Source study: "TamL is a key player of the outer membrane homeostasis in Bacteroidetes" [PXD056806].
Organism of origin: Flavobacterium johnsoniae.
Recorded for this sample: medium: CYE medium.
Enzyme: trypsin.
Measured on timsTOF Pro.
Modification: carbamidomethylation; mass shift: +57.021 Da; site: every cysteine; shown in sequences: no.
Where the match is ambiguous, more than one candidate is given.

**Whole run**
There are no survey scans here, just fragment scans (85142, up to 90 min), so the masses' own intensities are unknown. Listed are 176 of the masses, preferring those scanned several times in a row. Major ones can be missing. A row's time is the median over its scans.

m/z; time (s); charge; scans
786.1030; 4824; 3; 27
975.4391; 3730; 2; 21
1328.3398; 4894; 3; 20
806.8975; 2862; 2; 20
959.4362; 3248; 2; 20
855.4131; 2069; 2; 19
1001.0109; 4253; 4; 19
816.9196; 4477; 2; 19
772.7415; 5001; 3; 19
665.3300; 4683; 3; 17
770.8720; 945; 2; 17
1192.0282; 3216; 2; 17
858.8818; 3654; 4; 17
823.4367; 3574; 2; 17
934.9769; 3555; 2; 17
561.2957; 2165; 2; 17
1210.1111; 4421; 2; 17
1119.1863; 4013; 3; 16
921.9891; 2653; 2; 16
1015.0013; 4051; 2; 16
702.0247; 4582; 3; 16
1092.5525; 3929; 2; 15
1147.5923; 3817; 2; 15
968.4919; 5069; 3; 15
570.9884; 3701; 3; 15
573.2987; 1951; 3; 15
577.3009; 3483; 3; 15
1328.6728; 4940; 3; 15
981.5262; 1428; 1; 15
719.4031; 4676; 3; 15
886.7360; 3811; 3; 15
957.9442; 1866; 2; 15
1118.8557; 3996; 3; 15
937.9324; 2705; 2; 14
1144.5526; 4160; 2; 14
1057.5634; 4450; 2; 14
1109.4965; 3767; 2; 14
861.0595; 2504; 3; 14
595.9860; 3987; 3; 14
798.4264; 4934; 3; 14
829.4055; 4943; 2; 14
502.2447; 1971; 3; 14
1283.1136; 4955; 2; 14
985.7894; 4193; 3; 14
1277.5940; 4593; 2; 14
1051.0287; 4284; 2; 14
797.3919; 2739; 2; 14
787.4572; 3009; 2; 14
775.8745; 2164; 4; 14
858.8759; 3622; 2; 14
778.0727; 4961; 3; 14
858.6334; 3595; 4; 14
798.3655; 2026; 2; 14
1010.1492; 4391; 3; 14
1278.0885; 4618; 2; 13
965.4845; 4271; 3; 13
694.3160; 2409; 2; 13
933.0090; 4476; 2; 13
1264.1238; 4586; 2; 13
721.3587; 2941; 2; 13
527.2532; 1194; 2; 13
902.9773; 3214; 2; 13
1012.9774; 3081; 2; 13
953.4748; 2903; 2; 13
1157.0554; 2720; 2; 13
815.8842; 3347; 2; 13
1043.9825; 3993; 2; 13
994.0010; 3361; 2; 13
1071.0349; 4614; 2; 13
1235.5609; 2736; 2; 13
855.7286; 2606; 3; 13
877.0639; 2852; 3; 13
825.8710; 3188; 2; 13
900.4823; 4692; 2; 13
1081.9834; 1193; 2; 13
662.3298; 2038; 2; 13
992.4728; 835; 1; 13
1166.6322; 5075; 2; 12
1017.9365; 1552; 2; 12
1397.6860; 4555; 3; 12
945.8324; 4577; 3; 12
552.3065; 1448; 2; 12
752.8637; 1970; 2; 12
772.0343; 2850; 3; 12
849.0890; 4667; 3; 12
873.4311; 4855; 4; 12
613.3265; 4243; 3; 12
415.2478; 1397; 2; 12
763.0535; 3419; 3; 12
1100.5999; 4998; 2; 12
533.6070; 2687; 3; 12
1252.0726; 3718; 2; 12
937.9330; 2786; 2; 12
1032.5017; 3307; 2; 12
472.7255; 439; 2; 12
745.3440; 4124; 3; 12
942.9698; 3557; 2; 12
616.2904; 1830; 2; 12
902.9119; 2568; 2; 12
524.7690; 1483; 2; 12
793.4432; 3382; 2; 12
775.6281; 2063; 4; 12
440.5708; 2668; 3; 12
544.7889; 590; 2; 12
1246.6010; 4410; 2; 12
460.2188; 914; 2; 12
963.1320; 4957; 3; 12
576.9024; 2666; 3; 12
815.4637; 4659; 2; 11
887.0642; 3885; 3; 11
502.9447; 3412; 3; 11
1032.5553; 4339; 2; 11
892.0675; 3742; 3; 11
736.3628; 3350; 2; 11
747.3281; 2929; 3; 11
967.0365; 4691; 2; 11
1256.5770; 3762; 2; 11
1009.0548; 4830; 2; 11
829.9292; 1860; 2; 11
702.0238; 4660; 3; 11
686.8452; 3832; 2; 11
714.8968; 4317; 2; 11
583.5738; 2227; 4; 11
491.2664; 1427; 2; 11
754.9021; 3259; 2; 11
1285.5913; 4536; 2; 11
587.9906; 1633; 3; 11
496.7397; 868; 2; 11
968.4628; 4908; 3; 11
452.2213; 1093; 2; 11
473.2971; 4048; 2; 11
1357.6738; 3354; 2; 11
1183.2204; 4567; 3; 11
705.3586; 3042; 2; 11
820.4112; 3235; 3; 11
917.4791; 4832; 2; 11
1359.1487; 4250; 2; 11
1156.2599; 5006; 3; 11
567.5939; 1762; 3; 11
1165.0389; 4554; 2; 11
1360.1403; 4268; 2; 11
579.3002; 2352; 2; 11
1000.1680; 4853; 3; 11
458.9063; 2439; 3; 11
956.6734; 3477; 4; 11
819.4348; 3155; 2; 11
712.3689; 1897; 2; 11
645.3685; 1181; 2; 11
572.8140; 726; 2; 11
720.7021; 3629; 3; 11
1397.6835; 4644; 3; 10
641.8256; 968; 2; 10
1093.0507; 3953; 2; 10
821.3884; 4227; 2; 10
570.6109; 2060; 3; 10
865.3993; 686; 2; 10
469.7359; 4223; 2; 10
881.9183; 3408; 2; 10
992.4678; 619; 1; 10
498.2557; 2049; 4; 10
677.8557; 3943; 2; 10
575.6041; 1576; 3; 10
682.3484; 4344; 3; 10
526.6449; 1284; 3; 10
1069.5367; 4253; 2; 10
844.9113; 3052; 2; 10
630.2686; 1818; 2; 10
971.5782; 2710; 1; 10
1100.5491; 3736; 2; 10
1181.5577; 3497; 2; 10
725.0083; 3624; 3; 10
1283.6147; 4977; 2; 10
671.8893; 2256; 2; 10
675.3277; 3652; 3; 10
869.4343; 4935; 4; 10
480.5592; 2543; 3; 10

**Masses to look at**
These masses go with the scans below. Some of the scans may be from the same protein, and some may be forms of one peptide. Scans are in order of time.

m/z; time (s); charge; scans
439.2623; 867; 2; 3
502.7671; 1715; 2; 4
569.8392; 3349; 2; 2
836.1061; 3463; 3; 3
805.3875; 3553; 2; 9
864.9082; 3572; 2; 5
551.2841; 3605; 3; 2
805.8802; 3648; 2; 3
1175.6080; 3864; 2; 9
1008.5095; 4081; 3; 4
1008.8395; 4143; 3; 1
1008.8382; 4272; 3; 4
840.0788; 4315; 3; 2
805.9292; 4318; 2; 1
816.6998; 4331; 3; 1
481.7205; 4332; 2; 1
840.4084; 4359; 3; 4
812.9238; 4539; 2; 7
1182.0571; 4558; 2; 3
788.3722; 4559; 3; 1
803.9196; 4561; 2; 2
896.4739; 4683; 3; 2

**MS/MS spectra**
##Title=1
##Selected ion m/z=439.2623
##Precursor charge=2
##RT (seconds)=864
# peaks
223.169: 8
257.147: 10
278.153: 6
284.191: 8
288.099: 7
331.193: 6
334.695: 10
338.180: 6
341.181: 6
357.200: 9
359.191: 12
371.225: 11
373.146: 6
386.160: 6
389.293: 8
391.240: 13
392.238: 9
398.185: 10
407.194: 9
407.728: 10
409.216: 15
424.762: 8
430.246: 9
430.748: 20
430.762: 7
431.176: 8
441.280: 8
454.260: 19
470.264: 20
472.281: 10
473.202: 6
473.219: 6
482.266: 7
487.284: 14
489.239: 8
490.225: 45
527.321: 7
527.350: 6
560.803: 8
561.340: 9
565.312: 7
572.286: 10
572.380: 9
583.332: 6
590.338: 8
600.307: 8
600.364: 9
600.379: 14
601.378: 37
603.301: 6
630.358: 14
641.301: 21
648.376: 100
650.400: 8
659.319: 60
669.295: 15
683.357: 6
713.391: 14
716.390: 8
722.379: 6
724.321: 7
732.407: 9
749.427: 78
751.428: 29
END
Assignments: y2 +MK 278.153, y3 +L 391.240, y5 +GI 561.340, y6 +S 648.376, y7 +T 749.427, b5 487.284, b6 +L 600.364, y6-H2O 630.358, y7-NH3 732.407, b5-NH3 470.264, b7-H2O 713.391, b7-H2O++ 357.200, a6 572.380, precursor-NH3++ 430.748, int. TSGI 359.191, int. SGIL 371.225
Shortlist:
1. KTSGILMK 0.95

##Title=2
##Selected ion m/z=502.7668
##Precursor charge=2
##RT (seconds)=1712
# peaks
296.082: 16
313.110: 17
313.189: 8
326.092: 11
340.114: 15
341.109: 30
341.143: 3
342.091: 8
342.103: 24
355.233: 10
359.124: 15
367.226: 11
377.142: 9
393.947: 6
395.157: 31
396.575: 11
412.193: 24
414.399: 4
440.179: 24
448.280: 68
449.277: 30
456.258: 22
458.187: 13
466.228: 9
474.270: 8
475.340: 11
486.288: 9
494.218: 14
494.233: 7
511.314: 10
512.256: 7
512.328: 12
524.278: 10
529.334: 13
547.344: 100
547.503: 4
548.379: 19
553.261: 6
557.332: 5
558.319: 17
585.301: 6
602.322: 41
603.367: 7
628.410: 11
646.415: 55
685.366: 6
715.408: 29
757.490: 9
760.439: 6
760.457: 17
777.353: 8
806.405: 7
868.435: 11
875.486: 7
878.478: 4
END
Assignments: y4 448.280, y5 +V 547.344, y6 +V 646.415, y7 +N 760.457, y8 +N[Deamidated] 875.486, b3 +EN[Deamidated]N 359.124, b4 +V 458.187, y5-H2O 529.334, y6-H2O 628.410, b3-H2O 341.109, b3-NH3 342.091, b4-H2O 440.179, int. NVV 313.189
Shortlist:
1. EN[Deamidated]NVVTSLK 0.95

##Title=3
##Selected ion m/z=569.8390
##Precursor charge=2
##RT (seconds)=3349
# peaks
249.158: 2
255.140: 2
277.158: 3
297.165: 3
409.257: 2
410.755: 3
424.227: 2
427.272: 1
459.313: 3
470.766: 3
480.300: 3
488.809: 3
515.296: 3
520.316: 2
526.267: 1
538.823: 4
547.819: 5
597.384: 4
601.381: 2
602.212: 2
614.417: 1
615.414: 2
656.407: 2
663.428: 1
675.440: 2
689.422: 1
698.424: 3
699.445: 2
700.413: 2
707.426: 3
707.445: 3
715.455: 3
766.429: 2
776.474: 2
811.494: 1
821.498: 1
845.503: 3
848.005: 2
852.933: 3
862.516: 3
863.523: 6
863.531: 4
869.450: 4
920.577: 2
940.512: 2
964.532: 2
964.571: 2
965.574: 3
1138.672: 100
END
Assignments: y5 614.417, y6 +T 715.455, b2 +YI 277.158, b3 +F 424.227, b8 964.571, y5-NH3 597.384, y7-NH3 845.503, a2 249.158
Shortlist:
1. YIFTGIIRR 0.90

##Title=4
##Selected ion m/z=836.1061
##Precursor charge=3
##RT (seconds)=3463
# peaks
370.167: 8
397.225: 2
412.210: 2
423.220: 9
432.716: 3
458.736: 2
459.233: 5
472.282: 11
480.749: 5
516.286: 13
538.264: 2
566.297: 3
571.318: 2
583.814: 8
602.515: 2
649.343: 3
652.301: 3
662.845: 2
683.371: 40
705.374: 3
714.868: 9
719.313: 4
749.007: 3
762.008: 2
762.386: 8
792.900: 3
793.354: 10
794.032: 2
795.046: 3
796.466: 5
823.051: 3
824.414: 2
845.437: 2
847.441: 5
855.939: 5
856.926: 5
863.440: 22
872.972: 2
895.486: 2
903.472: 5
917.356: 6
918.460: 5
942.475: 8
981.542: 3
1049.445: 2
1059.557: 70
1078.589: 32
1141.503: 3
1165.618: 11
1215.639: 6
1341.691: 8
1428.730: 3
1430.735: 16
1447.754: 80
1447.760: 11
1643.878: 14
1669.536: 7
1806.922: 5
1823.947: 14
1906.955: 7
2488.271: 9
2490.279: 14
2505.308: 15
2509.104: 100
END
Assignments: y4 472.282, y6 +PN 683.371, y7 +I 796.466, y9 +NA 981.542, y10 +P 1078.589, y11 +S 1165.618, y14 +PGQ 1447.754, y16 +PV 1643.878, y17++ +T 872.972, b6 705.374, b7 +G 762.386, b8 +T 863.440, b9++ +P 480.749, b10 +V 1059.557, b13 +PGQ 1341.691, b14 +S 1428.730, b14++ 714.868, b17++ +PNA 855.939, b18 +I 1823.947, y14-NH3 1430.735, b8-H2O 845.437, b8-H2O++ 423.220, b9-H2O 942.475, b13-NH3++ 662.845, b18-NH3 1806.922, b18-H2O++ 903.472, int. PVPGQS 566.297
Shortlist:
1. RNYTIGGTPVPGQSPNAIPNPDLK 0.90

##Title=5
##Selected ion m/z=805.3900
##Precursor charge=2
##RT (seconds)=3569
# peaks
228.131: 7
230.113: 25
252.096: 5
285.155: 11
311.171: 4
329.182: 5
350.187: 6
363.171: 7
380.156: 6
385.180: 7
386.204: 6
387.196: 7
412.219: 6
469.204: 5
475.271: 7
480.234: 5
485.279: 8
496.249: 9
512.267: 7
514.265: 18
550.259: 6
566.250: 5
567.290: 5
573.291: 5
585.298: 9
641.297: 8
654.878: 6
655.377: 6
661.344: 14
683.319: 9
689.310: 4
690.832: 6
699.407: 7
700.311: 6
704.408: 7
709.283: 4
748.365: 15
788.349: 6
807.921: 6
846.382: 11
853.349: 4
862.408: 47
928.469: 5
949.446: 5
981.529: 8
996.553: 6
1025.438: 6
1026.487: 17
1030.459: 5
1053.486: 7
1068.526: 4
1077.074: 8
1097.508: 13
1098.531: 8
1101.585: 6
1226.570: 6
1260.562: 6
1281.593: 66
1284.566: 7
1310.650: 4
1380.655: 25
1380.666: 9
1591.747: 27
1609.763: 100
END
Assignments: y5 661.344, y11 1281.593, y11++ 641.297, y12 +V 1380.655, y12++ 690.832, b2 +TQ 230.113, b3 +V 329.182, b4 +G 386.204, b5 +Q 514.265, b6 +A 585.298, b7 +Y 748.365, b8 +N 862.408, b9 +S 949.446, b3-H2O 311.171, b5-H2O 496.249, b6-H2O 567.290, precursor 1609.763, int. QVG 285.155
Shortlist:
1. TQVGQAYNSFYGFK 0.99

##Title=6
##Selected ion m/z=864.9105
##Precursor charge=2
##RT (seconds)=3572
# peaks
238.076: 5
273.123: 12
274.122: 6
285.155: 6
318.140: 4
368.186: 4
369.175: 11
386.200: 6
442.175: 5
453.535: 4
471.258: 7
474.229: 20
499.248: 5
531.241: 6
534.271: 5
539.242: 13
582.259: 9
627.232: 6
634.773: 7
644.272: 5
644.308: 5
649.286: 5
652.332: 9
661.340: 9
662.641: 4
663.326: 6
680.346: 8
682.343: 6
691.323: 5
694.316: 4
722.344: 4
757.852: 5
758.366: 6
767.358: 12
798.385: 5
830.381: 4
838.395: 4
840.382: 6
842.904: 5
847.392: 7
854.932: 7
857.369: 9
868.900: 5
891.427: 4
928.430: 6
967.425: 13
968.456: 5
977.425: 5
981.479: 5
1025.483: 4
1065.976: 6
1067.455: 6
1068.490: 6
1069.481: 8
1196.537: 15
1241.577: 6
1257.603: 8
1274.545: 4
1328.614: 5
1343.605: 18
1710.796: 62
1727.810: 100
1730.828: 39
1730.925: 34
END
Assignments: y4 539.242, y5 +I 652.332, y6 +D 767.358, y7 +A 838.395, y8 +Q[Deamidated] 967.425, y9 +T 1068.490, y10 +Q 1196.537, y11 +F 1343.605, b3 +TNG 273.123, b4 +I 386.200, b6 +FQ 661.340, b8 +TQ[Deamidated] 891.427, b4-H2O 368.186, b4-NH3 369.175, b6-NH3 644.308, int. NGI 285.155
Shortlist:
1. TNGIFQTQ[Deamidated]ADIDNYK 0.99

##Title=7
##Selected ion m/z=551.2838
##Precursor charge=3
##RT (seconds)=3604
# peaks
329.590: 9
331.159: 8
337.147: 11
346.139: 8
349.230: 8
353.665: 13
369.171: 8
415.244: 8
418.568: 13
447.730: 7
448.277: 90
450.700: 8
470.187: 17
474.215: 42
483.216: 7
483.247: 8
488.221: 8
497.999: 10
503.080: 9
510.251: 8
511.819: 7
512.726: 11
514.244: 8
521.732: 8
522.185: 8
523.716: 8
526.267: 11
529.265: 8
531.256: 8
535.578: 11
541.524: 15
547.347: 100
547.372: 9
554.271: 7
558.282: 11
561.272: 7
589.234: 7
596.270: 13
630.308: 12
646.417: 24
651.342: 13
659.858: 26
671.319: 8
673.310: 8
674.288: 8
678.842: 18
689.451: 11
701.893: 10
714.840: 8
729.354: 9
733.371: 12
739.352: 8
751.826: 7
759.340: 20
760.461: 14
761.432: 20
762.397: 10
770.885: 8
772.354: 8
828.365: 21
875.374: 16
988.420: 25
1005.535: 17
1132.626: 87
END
Compared with scan 2, this peptide measures about 647.31 Da heavier. Shared peaks include scan 2's y4, y5, y6 and y7.
Assignments: y4 448.277, y5 +V 547.347, y6 +V 646.417, y7 +N 760.461, y10 +KEN[Deamidated] 1132.626, y11++ +W 659.858, y11-NH3++ 651.342, b5-H2O 630.308, b8-H2O 988.420
Shortlist:
1. EGFWKEN[Deamidated]NVVTSLK 0.55
2. EGFWKENN[Deamidated]VVTSLK 0.30

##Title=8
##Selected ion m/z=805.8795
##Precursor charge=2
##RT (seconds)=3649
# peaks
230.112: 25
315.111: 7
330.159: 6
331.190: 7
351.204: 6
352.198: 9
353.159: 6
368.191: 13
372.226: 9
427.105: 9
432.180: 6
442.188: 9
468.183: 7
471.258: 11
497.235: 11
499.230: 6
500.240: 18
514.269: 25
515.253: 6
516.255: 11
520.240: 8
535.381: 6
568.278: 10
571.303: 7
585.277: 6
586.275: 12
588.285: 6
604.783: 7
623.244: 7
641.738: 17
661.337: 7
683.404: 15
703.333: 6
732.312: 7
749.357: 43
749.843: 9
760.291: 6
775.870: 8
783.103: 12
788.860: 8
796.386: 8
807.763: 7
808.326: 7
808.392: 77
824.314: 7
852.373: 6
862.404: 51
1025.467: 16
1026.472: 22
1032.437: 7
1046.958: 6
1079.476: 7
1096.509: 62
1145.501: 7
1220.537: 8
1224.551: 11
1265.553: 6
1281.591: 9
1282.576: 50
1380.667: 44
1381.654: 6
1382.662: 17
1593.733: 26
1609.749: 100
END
Compared with scan 5, the neutral mass is about 0.98 Da heavier. The peaks in common include scan 5's b2 and y5. Shifted by that mass: that scan's b5 to 515.253, b6 to 586.275, b7 to 749.357, y11 to 1282.576, y12 to 1381.654.
Assignments: y3 +GFK 351.204, y4 +Y 514.269, y5 +F 661.337, y7 +NS 862.404, y8 +Y 1025.467, y9 +A 1096.509, y11 +GQ[Deamidated] 1282.576, y12 +V 1381.654, b2 +TQ 230.112, b5 +VGQ[Deamidated] 515.253, b6 +A 586.275, b7 +Y 749.357, y11-NH3 1265.553, b4-H2O 368.191, b5-H2O 497.235, b6-H2O 568.278, b7-NH3 732.312, b10-H2O 1079.476
Shortlist:
1. TQVGQ[Deamidated]AYNSFYGFK 0.95

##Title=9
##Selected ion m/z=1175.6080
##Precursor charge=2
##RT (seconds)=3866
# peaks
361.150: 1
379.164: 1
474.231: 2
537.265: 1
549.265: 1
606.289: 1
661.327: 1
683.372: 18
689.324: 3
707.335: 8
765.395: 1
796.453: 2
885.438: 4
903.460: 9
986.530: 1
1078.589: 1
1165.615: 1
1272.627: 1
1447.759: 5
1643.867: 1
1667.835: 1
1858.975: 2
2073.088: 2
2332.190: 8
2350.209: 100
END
Relative to scan 4, this peptide measures about 156.10 Da lighter. Shared peaks include that scan's y6, y7, y10, y11, y14 and y16. Moved by the same mass: scan 4's b6 to 549.265 (b5 here), b7 to 606.289 (b6 here), b8 to 707.335 (b7 here), b10 to 903.460 (b9 here), b14 to 1272.627 (b13 here).
Assignments: y6 683.372, y7 +I 796.453, y10 +PNA 1078.589, y11 +S 1165.615, y14 +PGQ 1447.759, y16 +PV 1643.867, y19 +GGT 1858.975, y20++ +I 986.530, y21 +T 2073.088, b3 +NYT 379.164, b5 +IG 549.265, b6 +G 606.289, b7 +T 707.335, b9 +PV 903.460, b13 1272.627, b17 1667.835, y15-NH3++ 765.395, b3-H2O 361.150, b4-H2O 474.231, b7-H2O 689.324, b9-H2O 885.438, precursor 2350.209, int. PNPDL 537.265
Shortlist:
1. NYTIGGTPVPGQSPNAIPNPDLK 0.99

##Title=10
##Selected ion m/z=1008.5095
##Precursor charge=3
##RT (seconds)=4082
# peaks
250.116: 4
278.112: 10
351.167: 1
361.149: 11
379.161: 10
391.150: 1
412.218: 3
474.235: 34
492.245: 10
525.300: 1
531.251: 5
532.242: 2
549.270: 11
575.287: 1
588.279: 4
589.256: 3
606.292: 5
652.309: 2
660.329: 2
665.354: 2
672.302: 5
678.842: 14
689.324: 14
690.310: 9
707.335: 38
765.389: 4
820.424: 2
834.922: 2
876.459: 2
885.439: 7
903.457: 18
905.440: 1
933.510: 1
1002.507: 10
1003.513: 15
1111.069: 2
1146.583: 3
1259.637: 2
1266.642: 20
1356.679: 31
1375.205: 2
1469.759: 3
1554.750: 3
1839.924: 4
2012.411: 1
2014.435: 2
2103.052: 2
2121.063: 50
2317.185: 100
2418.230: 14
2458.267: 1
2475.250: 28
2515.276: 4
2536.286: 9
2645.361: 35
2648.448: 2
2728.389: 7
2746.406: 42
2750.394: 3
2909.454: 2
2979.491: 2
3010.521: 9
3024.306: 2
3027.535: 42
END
Against scan 9, this peptide measures about 673.31 Da heavier. Shared peaks include scan 9's b3, b5, b6, b7 and b9. Moved by the same mass: scan 9's y6 to 1356.679 (y11 here), y7 to 1469.759 (y12 here), y14 to 2121.063 (y19 here), y16 to 2317.185 (y21 here), y21 to 2746.406 (y26 here).
Assignments: y6 820.424, y7 +L 933.510, y10 +NPD 1259.637, y11 +P 1356.679, y11++ 678.842, y12 +I 1469.759, y15++ +PNA 876.459, y19 2121.063, y21 +PV 2317.185, y22 +T 2418.230, y23 +G 2475.250, y24++ +G 1266.642, y25 +I 2645.361, y26 +T 2746.406, y27 +Y 2909.454, b2 +NY 278.112, b3 +T 379.161, b4 +I 492.245, b5 +G 549.270, b6 +G 606.292, b7 +T 707.335, b9 +PV 903.457, b16 1554.750, y18-H2O++ 1003.513, y19-H2O 2103.052, y26-H2O 2728.389, b3-H2O 361.149, b4-H2O 474.235, b5-H2O 531.251, b5-NH3 532.242, b6-H2O 588.279, b6-NH3 589.256, b7-H2O 689.324, b7-NH3 690.310, b9-H2O 885.439, a2 250.116, a3 351.167, precursor-H2O+++ 1002.507
Shortlist:
1. NYTIGGTPVPGQSPNAIPNPDLKWEETK 0.99

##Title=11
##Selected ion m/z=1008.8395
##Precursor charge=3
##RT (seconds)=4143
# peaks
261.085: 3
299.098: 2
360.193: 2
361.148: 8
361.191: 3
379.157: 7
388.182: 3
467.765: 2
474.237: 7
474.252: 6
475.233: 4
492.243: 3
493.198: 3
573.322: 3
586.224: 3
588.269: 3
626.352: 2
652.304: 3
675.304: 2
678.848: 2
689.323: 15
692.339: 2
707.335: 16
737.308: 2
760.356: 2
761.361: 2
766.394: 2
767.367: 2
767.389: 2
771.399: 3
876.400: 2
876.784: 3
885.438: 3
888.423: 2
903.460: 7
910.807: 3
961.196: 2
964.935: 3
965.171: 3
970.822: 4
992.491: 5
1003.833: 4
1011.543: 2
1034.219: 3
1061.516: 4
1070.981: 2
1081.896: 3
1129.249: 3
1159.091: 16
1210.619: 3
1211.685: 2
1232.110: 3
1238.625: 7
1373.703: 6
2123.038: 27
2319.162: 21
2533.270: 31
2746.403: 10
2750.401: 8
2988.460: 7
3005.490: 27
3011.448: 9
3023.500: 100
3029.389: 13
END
Assignments: y11++ 678.848, y21++ 1159.091, y26 2746.403, y26++ 1373.703, b3 +NYT 379.157, b4 +I 492.243, b7 +GGT 707.335, b9 +PV 903.460, y5-NH3 675.304, b2-NH3 261.085, b3-H2O 361.148, b4-H2O 474.237, b6-H2O 588.269, b7-H2O 689.323, b9-H2O 885.438, precursor 3023.500
Shortlist:
1. NYTIGGTPVPGQSPNAIPNPDLKWEETK selected as M+1 0.20
2. NYTIGGTPVPGQSPN[Deamidated]AIPNPDLKWEETK 0.15
3. NYTIGGTPVPGQ[Deamidated]SPNAIPNPDLKWEETK 0.10

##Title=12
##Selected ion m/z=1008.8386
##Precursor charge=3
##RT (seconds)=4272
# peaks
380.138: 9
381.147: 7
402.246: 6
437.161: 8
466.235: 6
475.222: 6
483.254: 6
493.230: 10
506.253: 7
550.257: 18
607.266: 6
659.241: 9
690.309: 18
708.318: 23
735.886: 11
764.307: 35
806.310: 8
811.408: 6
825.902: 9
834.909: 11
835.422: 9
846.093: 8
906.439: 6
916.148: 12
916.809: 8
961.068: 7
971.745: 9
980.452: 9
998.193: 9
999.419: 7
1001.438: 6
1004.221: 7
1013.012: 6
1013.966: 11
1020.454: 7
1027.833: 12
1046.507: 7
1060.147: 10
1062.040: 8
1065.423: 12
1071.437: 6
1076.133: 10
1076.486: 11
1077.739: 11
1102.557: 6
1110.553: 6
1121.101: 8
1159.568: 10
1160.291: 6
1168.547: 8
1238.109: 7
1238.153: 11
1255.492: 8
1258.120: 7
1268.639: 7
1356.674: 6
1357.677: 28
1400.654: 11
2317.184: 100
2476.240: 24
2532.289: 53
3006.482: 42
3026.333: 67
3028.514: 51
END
Relative to scan 10, the neutral mass is about 0.99 Da heavier. Recurring here: that scan's y11 and y21. Moved by the same mass: that scan's b3 to 380.138, b4 to 493.230, b5 to 550.257, b6 to 607.266, b7 to 708.318.
Assignments: y4 506.253, y11 1356.674, y20++ 1110.553, y21 +P 2317.184, y23++ +GT 1238.109, y24 +G 2532.289, b3 +N[Deamidated]YT 380.138, b4 +I 493.230, b5 +G 550.257, b6 +G 607.266, b7 +T 708.318, y24-NH3++ 1258.120, b4-H2O 475.222, b7-H2O 690.309, b12-H2O 1168.547
Shortlist:
1. N[Deamidated]YTIGGTPVPGQSPNAIPNPDLKWEETK 0.85

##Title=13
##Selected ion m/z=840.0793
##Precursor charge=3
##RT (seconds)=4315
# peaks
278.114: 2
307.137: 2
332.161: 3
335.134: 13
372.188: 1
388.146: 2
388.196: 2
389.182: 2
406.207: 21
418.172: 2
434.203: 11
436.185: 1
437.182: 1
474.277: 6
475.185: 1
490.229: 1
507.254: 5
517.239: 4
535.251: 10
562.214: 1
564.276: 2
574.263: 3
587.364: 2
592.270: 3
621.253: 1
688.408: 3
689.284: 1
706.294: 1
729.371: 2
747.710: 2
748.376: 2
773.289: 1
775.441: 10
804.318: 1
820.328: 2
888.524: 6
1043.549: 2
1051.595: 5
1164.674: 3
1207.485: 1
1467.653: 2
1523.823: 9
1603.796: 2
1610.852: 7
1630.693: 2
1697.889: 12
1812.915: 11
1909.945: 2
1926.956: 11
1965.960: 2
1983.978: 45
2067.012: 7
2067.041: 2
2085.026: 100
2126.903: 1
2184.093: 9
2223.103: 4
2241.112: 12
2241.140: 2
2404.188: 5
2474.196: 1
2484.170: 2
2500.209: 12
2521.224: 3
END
Assignments: y4 474.277, y5 +I 587.364, y6 +T 688.408, y7 +S 775.441, y8 +L 888.524, y9 +Y 1051.595, y10 +L 1164.674, y13 +PDF 1523.823, y14 +S 1610.852, y15 +S 1697.889, y16 +D 1812.915, y17 +N 1926.956, y18 +G 1983.978, y19 +T 2085.026, y20 +V 2184.093, y21 +G 2241.112, y21+++ 747.710, y22 +Y 2404.188, b3 +GGY 278.114, b4 +G 335.134, b5 +V 434.203, b6 +T 535.251, b7 +G 592.270, b13 1207.485, b16 +FLY 1630.693, y17-NH3 1909.945, y18-H2O 1965.960, y19-H2O 2067.012, y21-H2O 2223.103, b6-H2O 517.239, b7-H2O 574.263, b8-NH3 689.284, b9-NH3 804.318, a4 307.137, a5 406.207, a6 507.254, a7 564.276, int. VTGN 372.188, int. TGND 388.146
Shortlist:
1. GGYGVTGNDSSPDFLYLSTIGNKR 0.99

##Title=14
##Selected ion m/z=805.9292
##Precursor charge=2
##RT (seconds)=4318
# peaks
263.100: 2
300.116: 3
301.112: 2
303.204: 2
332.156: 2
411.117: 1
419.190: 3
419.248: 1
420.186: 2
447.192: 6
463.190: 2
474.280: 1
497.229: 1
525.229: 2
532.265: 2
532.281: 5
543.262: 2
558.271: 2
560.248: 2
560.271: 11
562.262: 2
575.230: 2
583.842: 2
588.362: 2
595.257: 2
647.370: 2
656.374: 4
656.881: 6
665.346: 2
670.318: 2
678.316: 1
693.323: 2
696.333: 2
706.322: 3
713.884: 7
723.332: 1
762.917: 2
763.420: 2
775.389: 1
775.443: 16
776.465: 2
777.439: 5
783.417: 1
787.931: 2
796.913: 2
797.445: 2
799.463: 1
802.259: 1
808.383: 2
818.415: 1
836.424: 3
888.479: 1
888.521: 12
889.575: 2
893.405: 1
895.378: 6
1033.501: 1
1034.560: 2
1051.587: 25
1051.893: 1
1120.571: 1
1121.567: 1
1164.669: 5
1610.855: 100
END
Relative to scan 13, the neutral mass is about 907.37 Da lighter. Shared peaks include scan 13's y4, y7, y8, y9 and y10. Moved by the same mass: that scan's b13 to 300.116 (b3 here), b16 to 723.332 (b6 here).
Assignments: y4 474.280, y7 +STI 775.443, y8 +L 888.521, y9 +Y 1051.587, y10 +L 1164.669, y11++ +F 656.374, y12++ +D 713.884, b3 +SPD 300.116, b4 +F 447.192, b5 +L 560.271, b6 +Y 723.332, b7 +L 836.424, y9-NH3 1034.560, y11-H2O++ 647.370, b7-H2O 818.415, a4 419.190, precursor-H2O++ 796.913, precursor 1610.855, y11++ 13C 656.881
Shortlist:
1. SPDFLYLSTIGNKR 0.99

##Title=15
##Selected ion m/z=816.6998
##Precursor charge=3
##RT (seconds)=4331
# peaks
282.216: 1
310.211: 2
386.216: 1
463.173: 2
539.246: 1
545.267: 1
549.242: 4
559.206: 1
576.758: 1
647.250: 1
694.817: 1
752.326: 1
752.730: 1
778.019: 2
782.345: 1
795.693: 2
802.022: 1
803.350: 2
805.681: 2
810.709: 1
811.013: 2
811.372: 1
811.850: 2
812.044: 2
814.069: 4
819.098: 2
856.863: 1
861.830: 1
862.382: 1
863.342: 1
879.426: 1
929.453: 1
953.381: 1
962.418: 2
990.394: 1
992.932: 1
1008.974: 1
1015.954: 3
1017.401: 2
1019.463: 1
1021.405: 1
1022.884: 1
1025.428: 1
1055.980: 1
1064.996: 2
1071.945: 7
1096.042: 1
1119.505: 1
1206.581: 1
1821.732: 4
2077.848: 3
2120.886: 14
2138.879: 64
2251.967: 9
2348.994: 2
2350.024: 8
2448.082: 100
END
Assignments: y4 549.242, y8 962.418, y16++ 861.830, y17 +V 1821.732, y19++ +GY 1021.405, y20 +P 2138.879, y21 +I 2251.967, y22 +P 2348.994, b3 +VPI 310.211, y5-NH3 647.250, y20-H2O 2120.886, a3 282.216, precursor-H2O+++ 810.709, precursor-NH3+++ 811.013, precursor 2448.082, int. PGYVGA 545.267
Shortlist:
1. VPIPGYVGASGDTYANLADMENR, carrying a calcium ion in place of two protons (+37.947 Da) at an undetermined site 0.40

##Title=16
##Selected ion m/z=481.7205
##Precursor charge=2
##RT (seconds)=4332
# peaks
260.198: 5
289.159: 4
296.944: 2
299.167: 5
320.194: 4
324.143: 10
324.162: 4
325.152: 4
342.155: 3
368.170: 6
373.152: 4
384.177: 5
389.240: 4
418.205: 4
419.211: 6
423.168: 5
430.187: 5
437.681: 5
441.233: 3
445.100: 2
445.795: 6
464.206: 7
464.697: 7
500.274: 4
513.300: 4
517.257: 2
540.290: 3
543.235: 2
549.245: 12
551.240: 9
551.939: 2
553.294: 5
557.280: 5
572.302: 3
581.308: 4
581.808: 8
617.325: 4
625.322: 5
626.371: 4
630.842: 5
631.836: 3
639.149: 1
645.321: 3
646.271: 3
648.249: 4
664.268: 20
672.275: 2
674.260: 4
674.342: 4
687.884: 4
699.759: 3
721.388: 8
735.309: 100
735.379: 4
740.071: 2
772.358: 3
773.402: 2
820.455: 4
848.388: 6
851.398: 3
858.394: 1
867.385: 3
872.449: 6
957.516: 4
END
Assignments: y2 +NR 289.159, y3 +E 418.205, y4 +M 549.245, y5 +D 664.268, y6 +A 735.309, y7 +L 848.388, b3 +NLA 299.167, y5-H2O 646.271
Shortlist:
1. NLADMENR 0.99

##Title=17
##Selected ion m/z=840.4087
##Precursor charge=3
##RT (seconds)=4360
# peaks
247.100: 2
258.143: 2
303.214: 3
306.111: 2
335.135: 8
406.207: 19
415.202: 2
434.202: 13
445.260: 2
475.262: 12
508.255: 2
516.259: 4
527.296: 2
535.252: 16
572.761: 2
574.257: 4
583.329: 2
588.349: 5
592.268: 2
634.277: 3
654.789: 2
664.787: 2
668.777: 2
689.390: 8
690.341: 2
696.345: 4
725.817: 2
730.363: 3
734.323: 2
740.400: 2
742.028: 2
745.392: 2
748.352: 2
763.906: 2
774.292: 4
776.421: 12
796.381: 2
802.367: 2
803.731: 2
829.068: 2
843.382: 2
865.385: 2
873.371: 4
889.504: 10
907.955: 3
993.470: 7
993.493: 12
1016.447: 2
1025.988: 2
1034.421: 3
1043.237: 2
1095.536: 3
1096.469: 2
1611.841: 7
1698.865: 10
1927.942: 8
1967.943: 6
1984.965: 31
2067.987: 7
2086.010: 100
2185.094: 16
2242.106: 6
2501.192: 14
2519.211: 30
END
Compared with scan 13, this peptide measures about 0.99 Da heavier. Recurring here: scan 13's b4, b5, b6 and b7. Moved by the same mass: that scan's y4 to 475.262, y5 to 588.349, y6 to 689.390, y7 to 776.421, y8 to 889.504.
Assignments: y2 +KR 303.214, y4 +GN[Deamidated] 475.262, y5 +I 588.349, y6 +T 689.390, y7 +S 776.421, y8 +L 889.504, y8++ 445.260, y10++ +LY 583.329, y14 1611.841, y15 +S 1698.865, y17 +ND 1927.942, y18 +G 1984.965, y19 +T 2086.010, y20 +V 2185.094, y21 +G 2242.106, b4 335.135, b5 +V 434.202, b6 +T 535.252, b7 +G 592.268, y18-NH3 1967.943, y19-H2O 2067.987, b7-H2O 574.257, a5 406.207, precursor 2519.211, int. GVT 258.143
Shortlist:
1. GGYGVTGNDSSPDFLYLSTIGN[Deamidated]KR 0.98

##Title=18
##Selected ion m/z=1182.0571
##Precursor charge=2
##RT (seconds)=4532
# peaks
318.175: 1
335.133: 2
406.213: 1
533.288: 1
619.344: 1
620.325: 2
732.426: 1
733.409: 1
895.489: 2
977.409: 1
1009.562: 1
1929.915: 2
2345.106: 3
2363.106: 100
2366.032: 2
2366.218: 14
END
Assignments: y3 +GNK 318.175, y6 +STI 619.344, y7 +L 732.426, y8 +Y 895.489, y18 1929.915, b4 335.133, precursor 2363.106
Shortlist:
1. GGYGVTGN[Deamidated]DSSPDFLYLSTIGNK 0.25
2. GGYGVTGNDSSPDFLYLSTIGN[Deamidated]K 0.25

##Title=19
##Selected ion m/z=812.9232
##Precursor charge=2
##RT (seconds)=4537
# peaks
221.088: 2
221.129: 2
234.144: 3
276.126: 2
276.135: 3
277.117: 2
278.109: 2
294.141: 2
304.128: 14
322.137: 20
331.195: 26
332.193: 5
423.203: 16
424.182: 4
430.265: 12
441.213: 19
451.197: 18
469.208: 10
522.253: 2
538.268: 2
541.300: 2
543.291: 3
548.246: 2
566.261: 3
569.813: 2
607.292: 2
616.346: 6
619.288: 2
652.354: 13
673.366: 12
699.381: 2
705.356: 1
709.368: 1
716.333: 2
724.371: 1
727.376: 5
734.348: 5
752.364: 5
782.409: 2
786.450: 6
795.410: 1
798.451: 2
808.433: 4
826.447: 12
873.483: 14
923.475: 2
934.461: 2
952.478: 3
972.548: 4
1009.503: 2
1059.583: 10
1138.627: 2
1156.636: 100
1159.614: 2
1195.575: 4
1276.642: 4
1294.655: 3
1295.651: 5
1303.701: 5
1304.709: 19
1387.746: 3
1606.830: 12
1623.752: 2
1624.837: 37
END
Assignments: y2 +SK 234.144, y3 +P 331.195, y4 +V 430.265, y5 +W 616.346, y6 +G 673.366, y7 +L 786.450, y8 +S 873.483, y9 +V 972.548, y10 +S 1059.583, y11 +P 1156.636, y12 +F 1303.701, y12++ 652.354, b2 +YG 221.088, b3 +T 322.137, b4 +F 469.208, b5 +P 566.261, b7 +SV 752.364, b9 +SL 952.478, b10 +G 1009.503, b11 +W 1195.575, b12 +V 1294.655, y11-H2O 1138.627, y11-H2O++ 569.813, b3-H2O 304.128, b4-H2O 451.197, b5-H2O 548.246, b7-H2O 734.348, b9-H2O 934.461, b12-H2O 1276.642, a3 294.141, a4 441.213, a5 538.268, a7 724.371, precursor 1624.837, int. PSVSLG 541.300
Shortlist:
1. YGTFPSVSLGWVPSK 0.99

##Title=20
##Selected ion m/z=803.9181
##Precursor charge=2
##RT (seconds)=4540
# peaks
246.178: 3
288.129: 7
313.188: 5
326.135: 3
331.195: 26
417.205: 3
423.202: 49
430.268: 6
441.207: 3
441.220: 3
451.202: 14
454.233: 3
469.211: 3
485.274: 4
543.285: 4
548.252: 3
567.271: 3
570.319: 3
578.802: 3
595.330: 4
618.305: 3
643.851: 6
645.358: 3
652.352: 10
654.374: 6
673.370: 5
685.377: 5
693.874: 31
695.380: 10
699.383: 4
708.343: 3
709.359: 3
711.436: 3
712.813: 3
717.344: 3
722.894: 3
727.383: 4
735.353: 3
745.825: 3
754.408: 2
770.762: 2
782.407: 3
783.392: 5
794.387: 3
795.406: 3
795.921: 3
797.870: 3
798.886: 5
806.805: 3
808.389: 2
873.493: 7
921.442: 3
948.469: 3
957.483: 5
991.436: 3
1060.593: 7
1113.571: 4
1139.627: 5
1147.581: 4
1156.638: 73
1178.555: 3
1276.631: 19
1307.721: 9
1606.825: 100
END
Compared with scan 19, this peptide measures about 18.01 Da lighter. Recurring here: scan 19's y3, y4, y6, y8, y11 and y12++. Shifted by that mass: scan 19's b4 to 451.202, b5 to 548.252, b12 to 1276.631.
Assignments: y3 +PSK 331.195, y4 +V 430.268, y6 +GW 673.370, y8 +SL 873.493, y11 +PSV 1156.638, y12++ +F 652.352, y13++ +T[Dehydrated] 693.874, b4 451.202, b5 +P 548.252, b12 1276.631, y3-H2O 313.188, y11-NH3 1139.627, y11-NH3++ 570.319, y12-NH3++ 643.851, a4 423.202, precursor-NH3++ 795.406, precursor 1606.825
Shortlist:
1. YGT[Dehydrated]FPSVSLGWVPSK 0.90

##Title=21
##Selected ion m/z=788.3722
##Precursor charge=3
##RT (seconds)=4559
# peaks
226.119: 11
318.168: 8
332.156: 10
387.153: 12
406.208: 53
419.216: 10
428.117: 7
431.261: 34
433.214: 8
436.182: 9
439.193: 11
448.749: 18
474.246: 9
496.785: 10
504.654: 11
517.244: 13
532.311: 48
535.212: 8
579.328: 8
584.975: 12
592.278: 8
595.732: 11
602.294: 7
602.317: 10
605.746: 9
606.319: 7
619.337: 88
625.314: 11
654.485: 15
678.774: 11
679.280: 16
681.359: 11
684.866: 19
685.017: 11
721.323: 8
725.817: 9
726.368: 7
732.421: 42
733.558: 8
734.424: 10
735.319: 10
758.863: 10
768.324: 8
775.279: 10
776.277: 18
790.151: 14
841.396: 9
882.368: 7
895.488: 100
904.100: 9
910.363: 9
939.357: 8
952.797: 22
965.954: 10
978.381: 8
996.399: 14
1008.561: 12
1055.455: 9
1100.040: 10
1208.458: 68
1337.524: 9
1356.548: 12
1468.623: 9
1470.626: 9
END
Assignments: y4 431.261, y5 +T 532.311, y6 +S 619.337, y7 +L 732.421, y8 +Y 895.488, y9 +L 1008.561, b7 592.278, b11 996.399, b13 +PD 1208.458, b15 +FL 1468.623, y6-NH3 602.317, b6-H2O 517.244, b11-H2O 978.381, b14-H2O 1337.524, int. DSSP 387.153
Shortlist:
1. GGYGVTGN[Deamidated]DSSPDFLYLSTIGNK 0.80

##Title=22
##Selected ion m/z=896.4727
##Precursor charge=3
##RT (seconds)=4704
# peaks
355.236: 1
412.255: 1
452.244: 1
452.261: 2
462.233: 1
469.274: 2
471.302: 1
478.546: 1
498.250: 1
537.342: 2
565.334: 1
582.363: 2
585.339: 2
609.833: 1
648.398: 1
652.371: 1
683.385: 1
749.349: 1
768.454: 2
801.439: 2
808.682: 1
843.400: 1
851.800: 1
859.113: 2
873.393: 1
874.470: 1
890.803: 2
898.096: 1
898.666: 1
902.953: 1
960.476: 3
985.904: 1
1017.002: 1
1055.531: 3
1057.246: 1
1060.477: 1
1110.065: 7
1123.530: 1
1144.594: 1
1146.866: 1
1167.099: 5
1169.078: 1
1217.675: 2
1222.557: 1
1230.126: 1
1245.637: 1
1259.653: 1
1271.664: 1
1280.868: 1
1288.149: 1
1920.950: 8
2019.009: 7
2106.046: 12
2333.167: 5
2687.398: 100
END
Assignments: y8++ 498.250, y15++ 902.953, y16++ +N[Deamidated] 960.476, y17 +V 2019.009, y18 +S 2106.046, y19++ +L 1110.065, y20 +N 2333.167, y20++ 1167.099, b4 355.236, b5 +N 469.274, b6 +L 582.363, b8 +SV 768.454, y10-H2O++ 609.833, b5-NH3 452.244, b6-NH3 565.334, b7-NH3 652.371, precursor-NH3+++ 890.803, precursor 2687.398, int. ALNL 412.255
Shortlist:
1. IGALNLSVN[Deamidated]GNFSYIKNEITYIDK 0.85

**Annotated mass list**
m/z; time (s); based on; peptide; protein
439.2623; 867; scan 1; KTSGILMK; TonB-linked outer membrane protein, SusC/RagA family (A0A1M5GE35)
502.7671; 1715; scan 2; EN[Deamidated]NVVTSLK; TonB-linked outer membrane protein, SusC/RagA family (A0A1M5GE35)
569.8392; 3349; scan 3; YIFTGIIRR; TonB-linked outer membrane protein, SusC/RagA family (A0A1M5GE35)
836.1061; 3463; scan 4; RNYTIGGTPVPGQSPNAIPNPDLK; TonB-linked outer membrane protein, SusC/RagA family (A0A1M5GE35)
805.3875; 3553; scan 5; TQVGQAYNSFYGFK; TonB-linked outer membrane protein, SusC/RagA family (A0A1M5GE35)
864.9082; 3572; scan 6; TNGIFQTQ[Deamidated]ADIDNYK; TonB-linked outer membrane protein, SusC/RagA family (A0A1M5GE35)
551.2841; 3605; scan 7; EGFWKEN[Deamidated]NVVTSLK (site uncertain); TonB-linked outer membrane protein, SusC/RagA family (A0A1M5GE35)
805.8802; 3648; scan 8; TQVGQ[Deamidated]AYNSFYGFK; TonB-linked outer membrane protein, SusC/RagA family (A0A1M5GE35)
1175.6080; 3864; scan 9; NYTIGGTPVPGQSPNAIPNPDLK; TonB-linked outer membrane protein, SusC/RagA family (A0A1M5GE35)
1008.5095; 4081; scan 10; NYTIGGTPVPGQSPNAIPNPDLKWEETK; TonB-linked outer membrane protein, SusC/RagA family (A0A1M5GE35)
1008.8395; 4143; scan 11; NYTIGGTPVPGQSPNAIPNPDLKWEETK selected as M+1 (only a guess); TonB-linked outer membrane protein, SusC/RagA family (A0A1M5GE35), if the peptide is right
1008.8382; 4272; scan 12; N[Deamidated]YTIGGTPVPGQSPNAIPNPDLKWEETK; TonB-linked outer membrane protein, SusC/RagA family (A0A1M5GE35)
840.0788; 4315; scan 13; GGYGVTGNDSSPDFLYLSTIGNKR; TonB-linked outer membrane protein, SusC/RagA family (A0A1M5GE35)
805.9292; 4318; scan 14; SPDFLYLSTIGNKR; TonB-linked outer membrane protein, SusC/RagA family (A0A1M5GE35)
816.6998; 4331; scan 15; VPIPGYVGASGDTYANLADMENR with a calcium ion in place of two protons (+37.947 Da); the site is not settled (only a guess); TonB-linked outer membrane protein, SusC/RagA family (A0A1M5GE35), if the peptide is right
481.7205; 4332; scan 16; NLADMENR; TonB-linked outer membrane protein, SusC/RagA family (A0A1M5GE35)
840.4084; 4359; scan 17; GGYGVTGNDSSPDFLYLSTIGN[Deamidated]KR; TonB-linked outer membrane protein, SusC/RagA family (A0A1M5GE35)
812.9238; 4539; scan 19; YGTFPSVSLGWVPSK; TonB-linked outer membrane protein, SusC/RagA family (A0A1M5GE35)
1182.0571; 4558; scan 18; GGYGVTGN[Deamidated]DSSPDFLYLSTIGNK (only a guess); TonB-linked outer membrane protein, SusC/RagA family (A0A1M5GE35), if the peptide is right
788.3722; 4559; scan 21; GGYGVTGN[Deamidated]DSSPDFLYLSTIGNK (uncertain); TonB-linked outer membrane protein, SusC/RagA family (A0A1M5GE35), if the peptide is right
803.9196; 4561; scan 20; YGT[Dehydrated]FPSVSLGWVPSK; TonB-linked outer membrane protein, SusC/RagA family (A0A1M5GE35)
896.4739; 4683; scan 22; IGALNLSVN[Deamidated]GNFSYIKNEITYIDK; TonB-linked outer membrane protein, SusC/RagA family (A0A1M5GE35)

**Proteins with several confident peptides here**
- Scans 1, 2, 3, 4, 5, 6, 7, 8, 9, 10, 12, 13, 14, 16, 17, 19, 20 and 22: 14 peptides of TonB-linked outer membrane protein, SusC/RagA family (SAMN05444388_101374, A0A1M5GE35). These scans cover residues 604-612, 624-652, 655-706, 730-737, 753-760, 772-795 and 816-844 of its 1049 residues. Scans 11, 15, 18 and 21 may belong here too.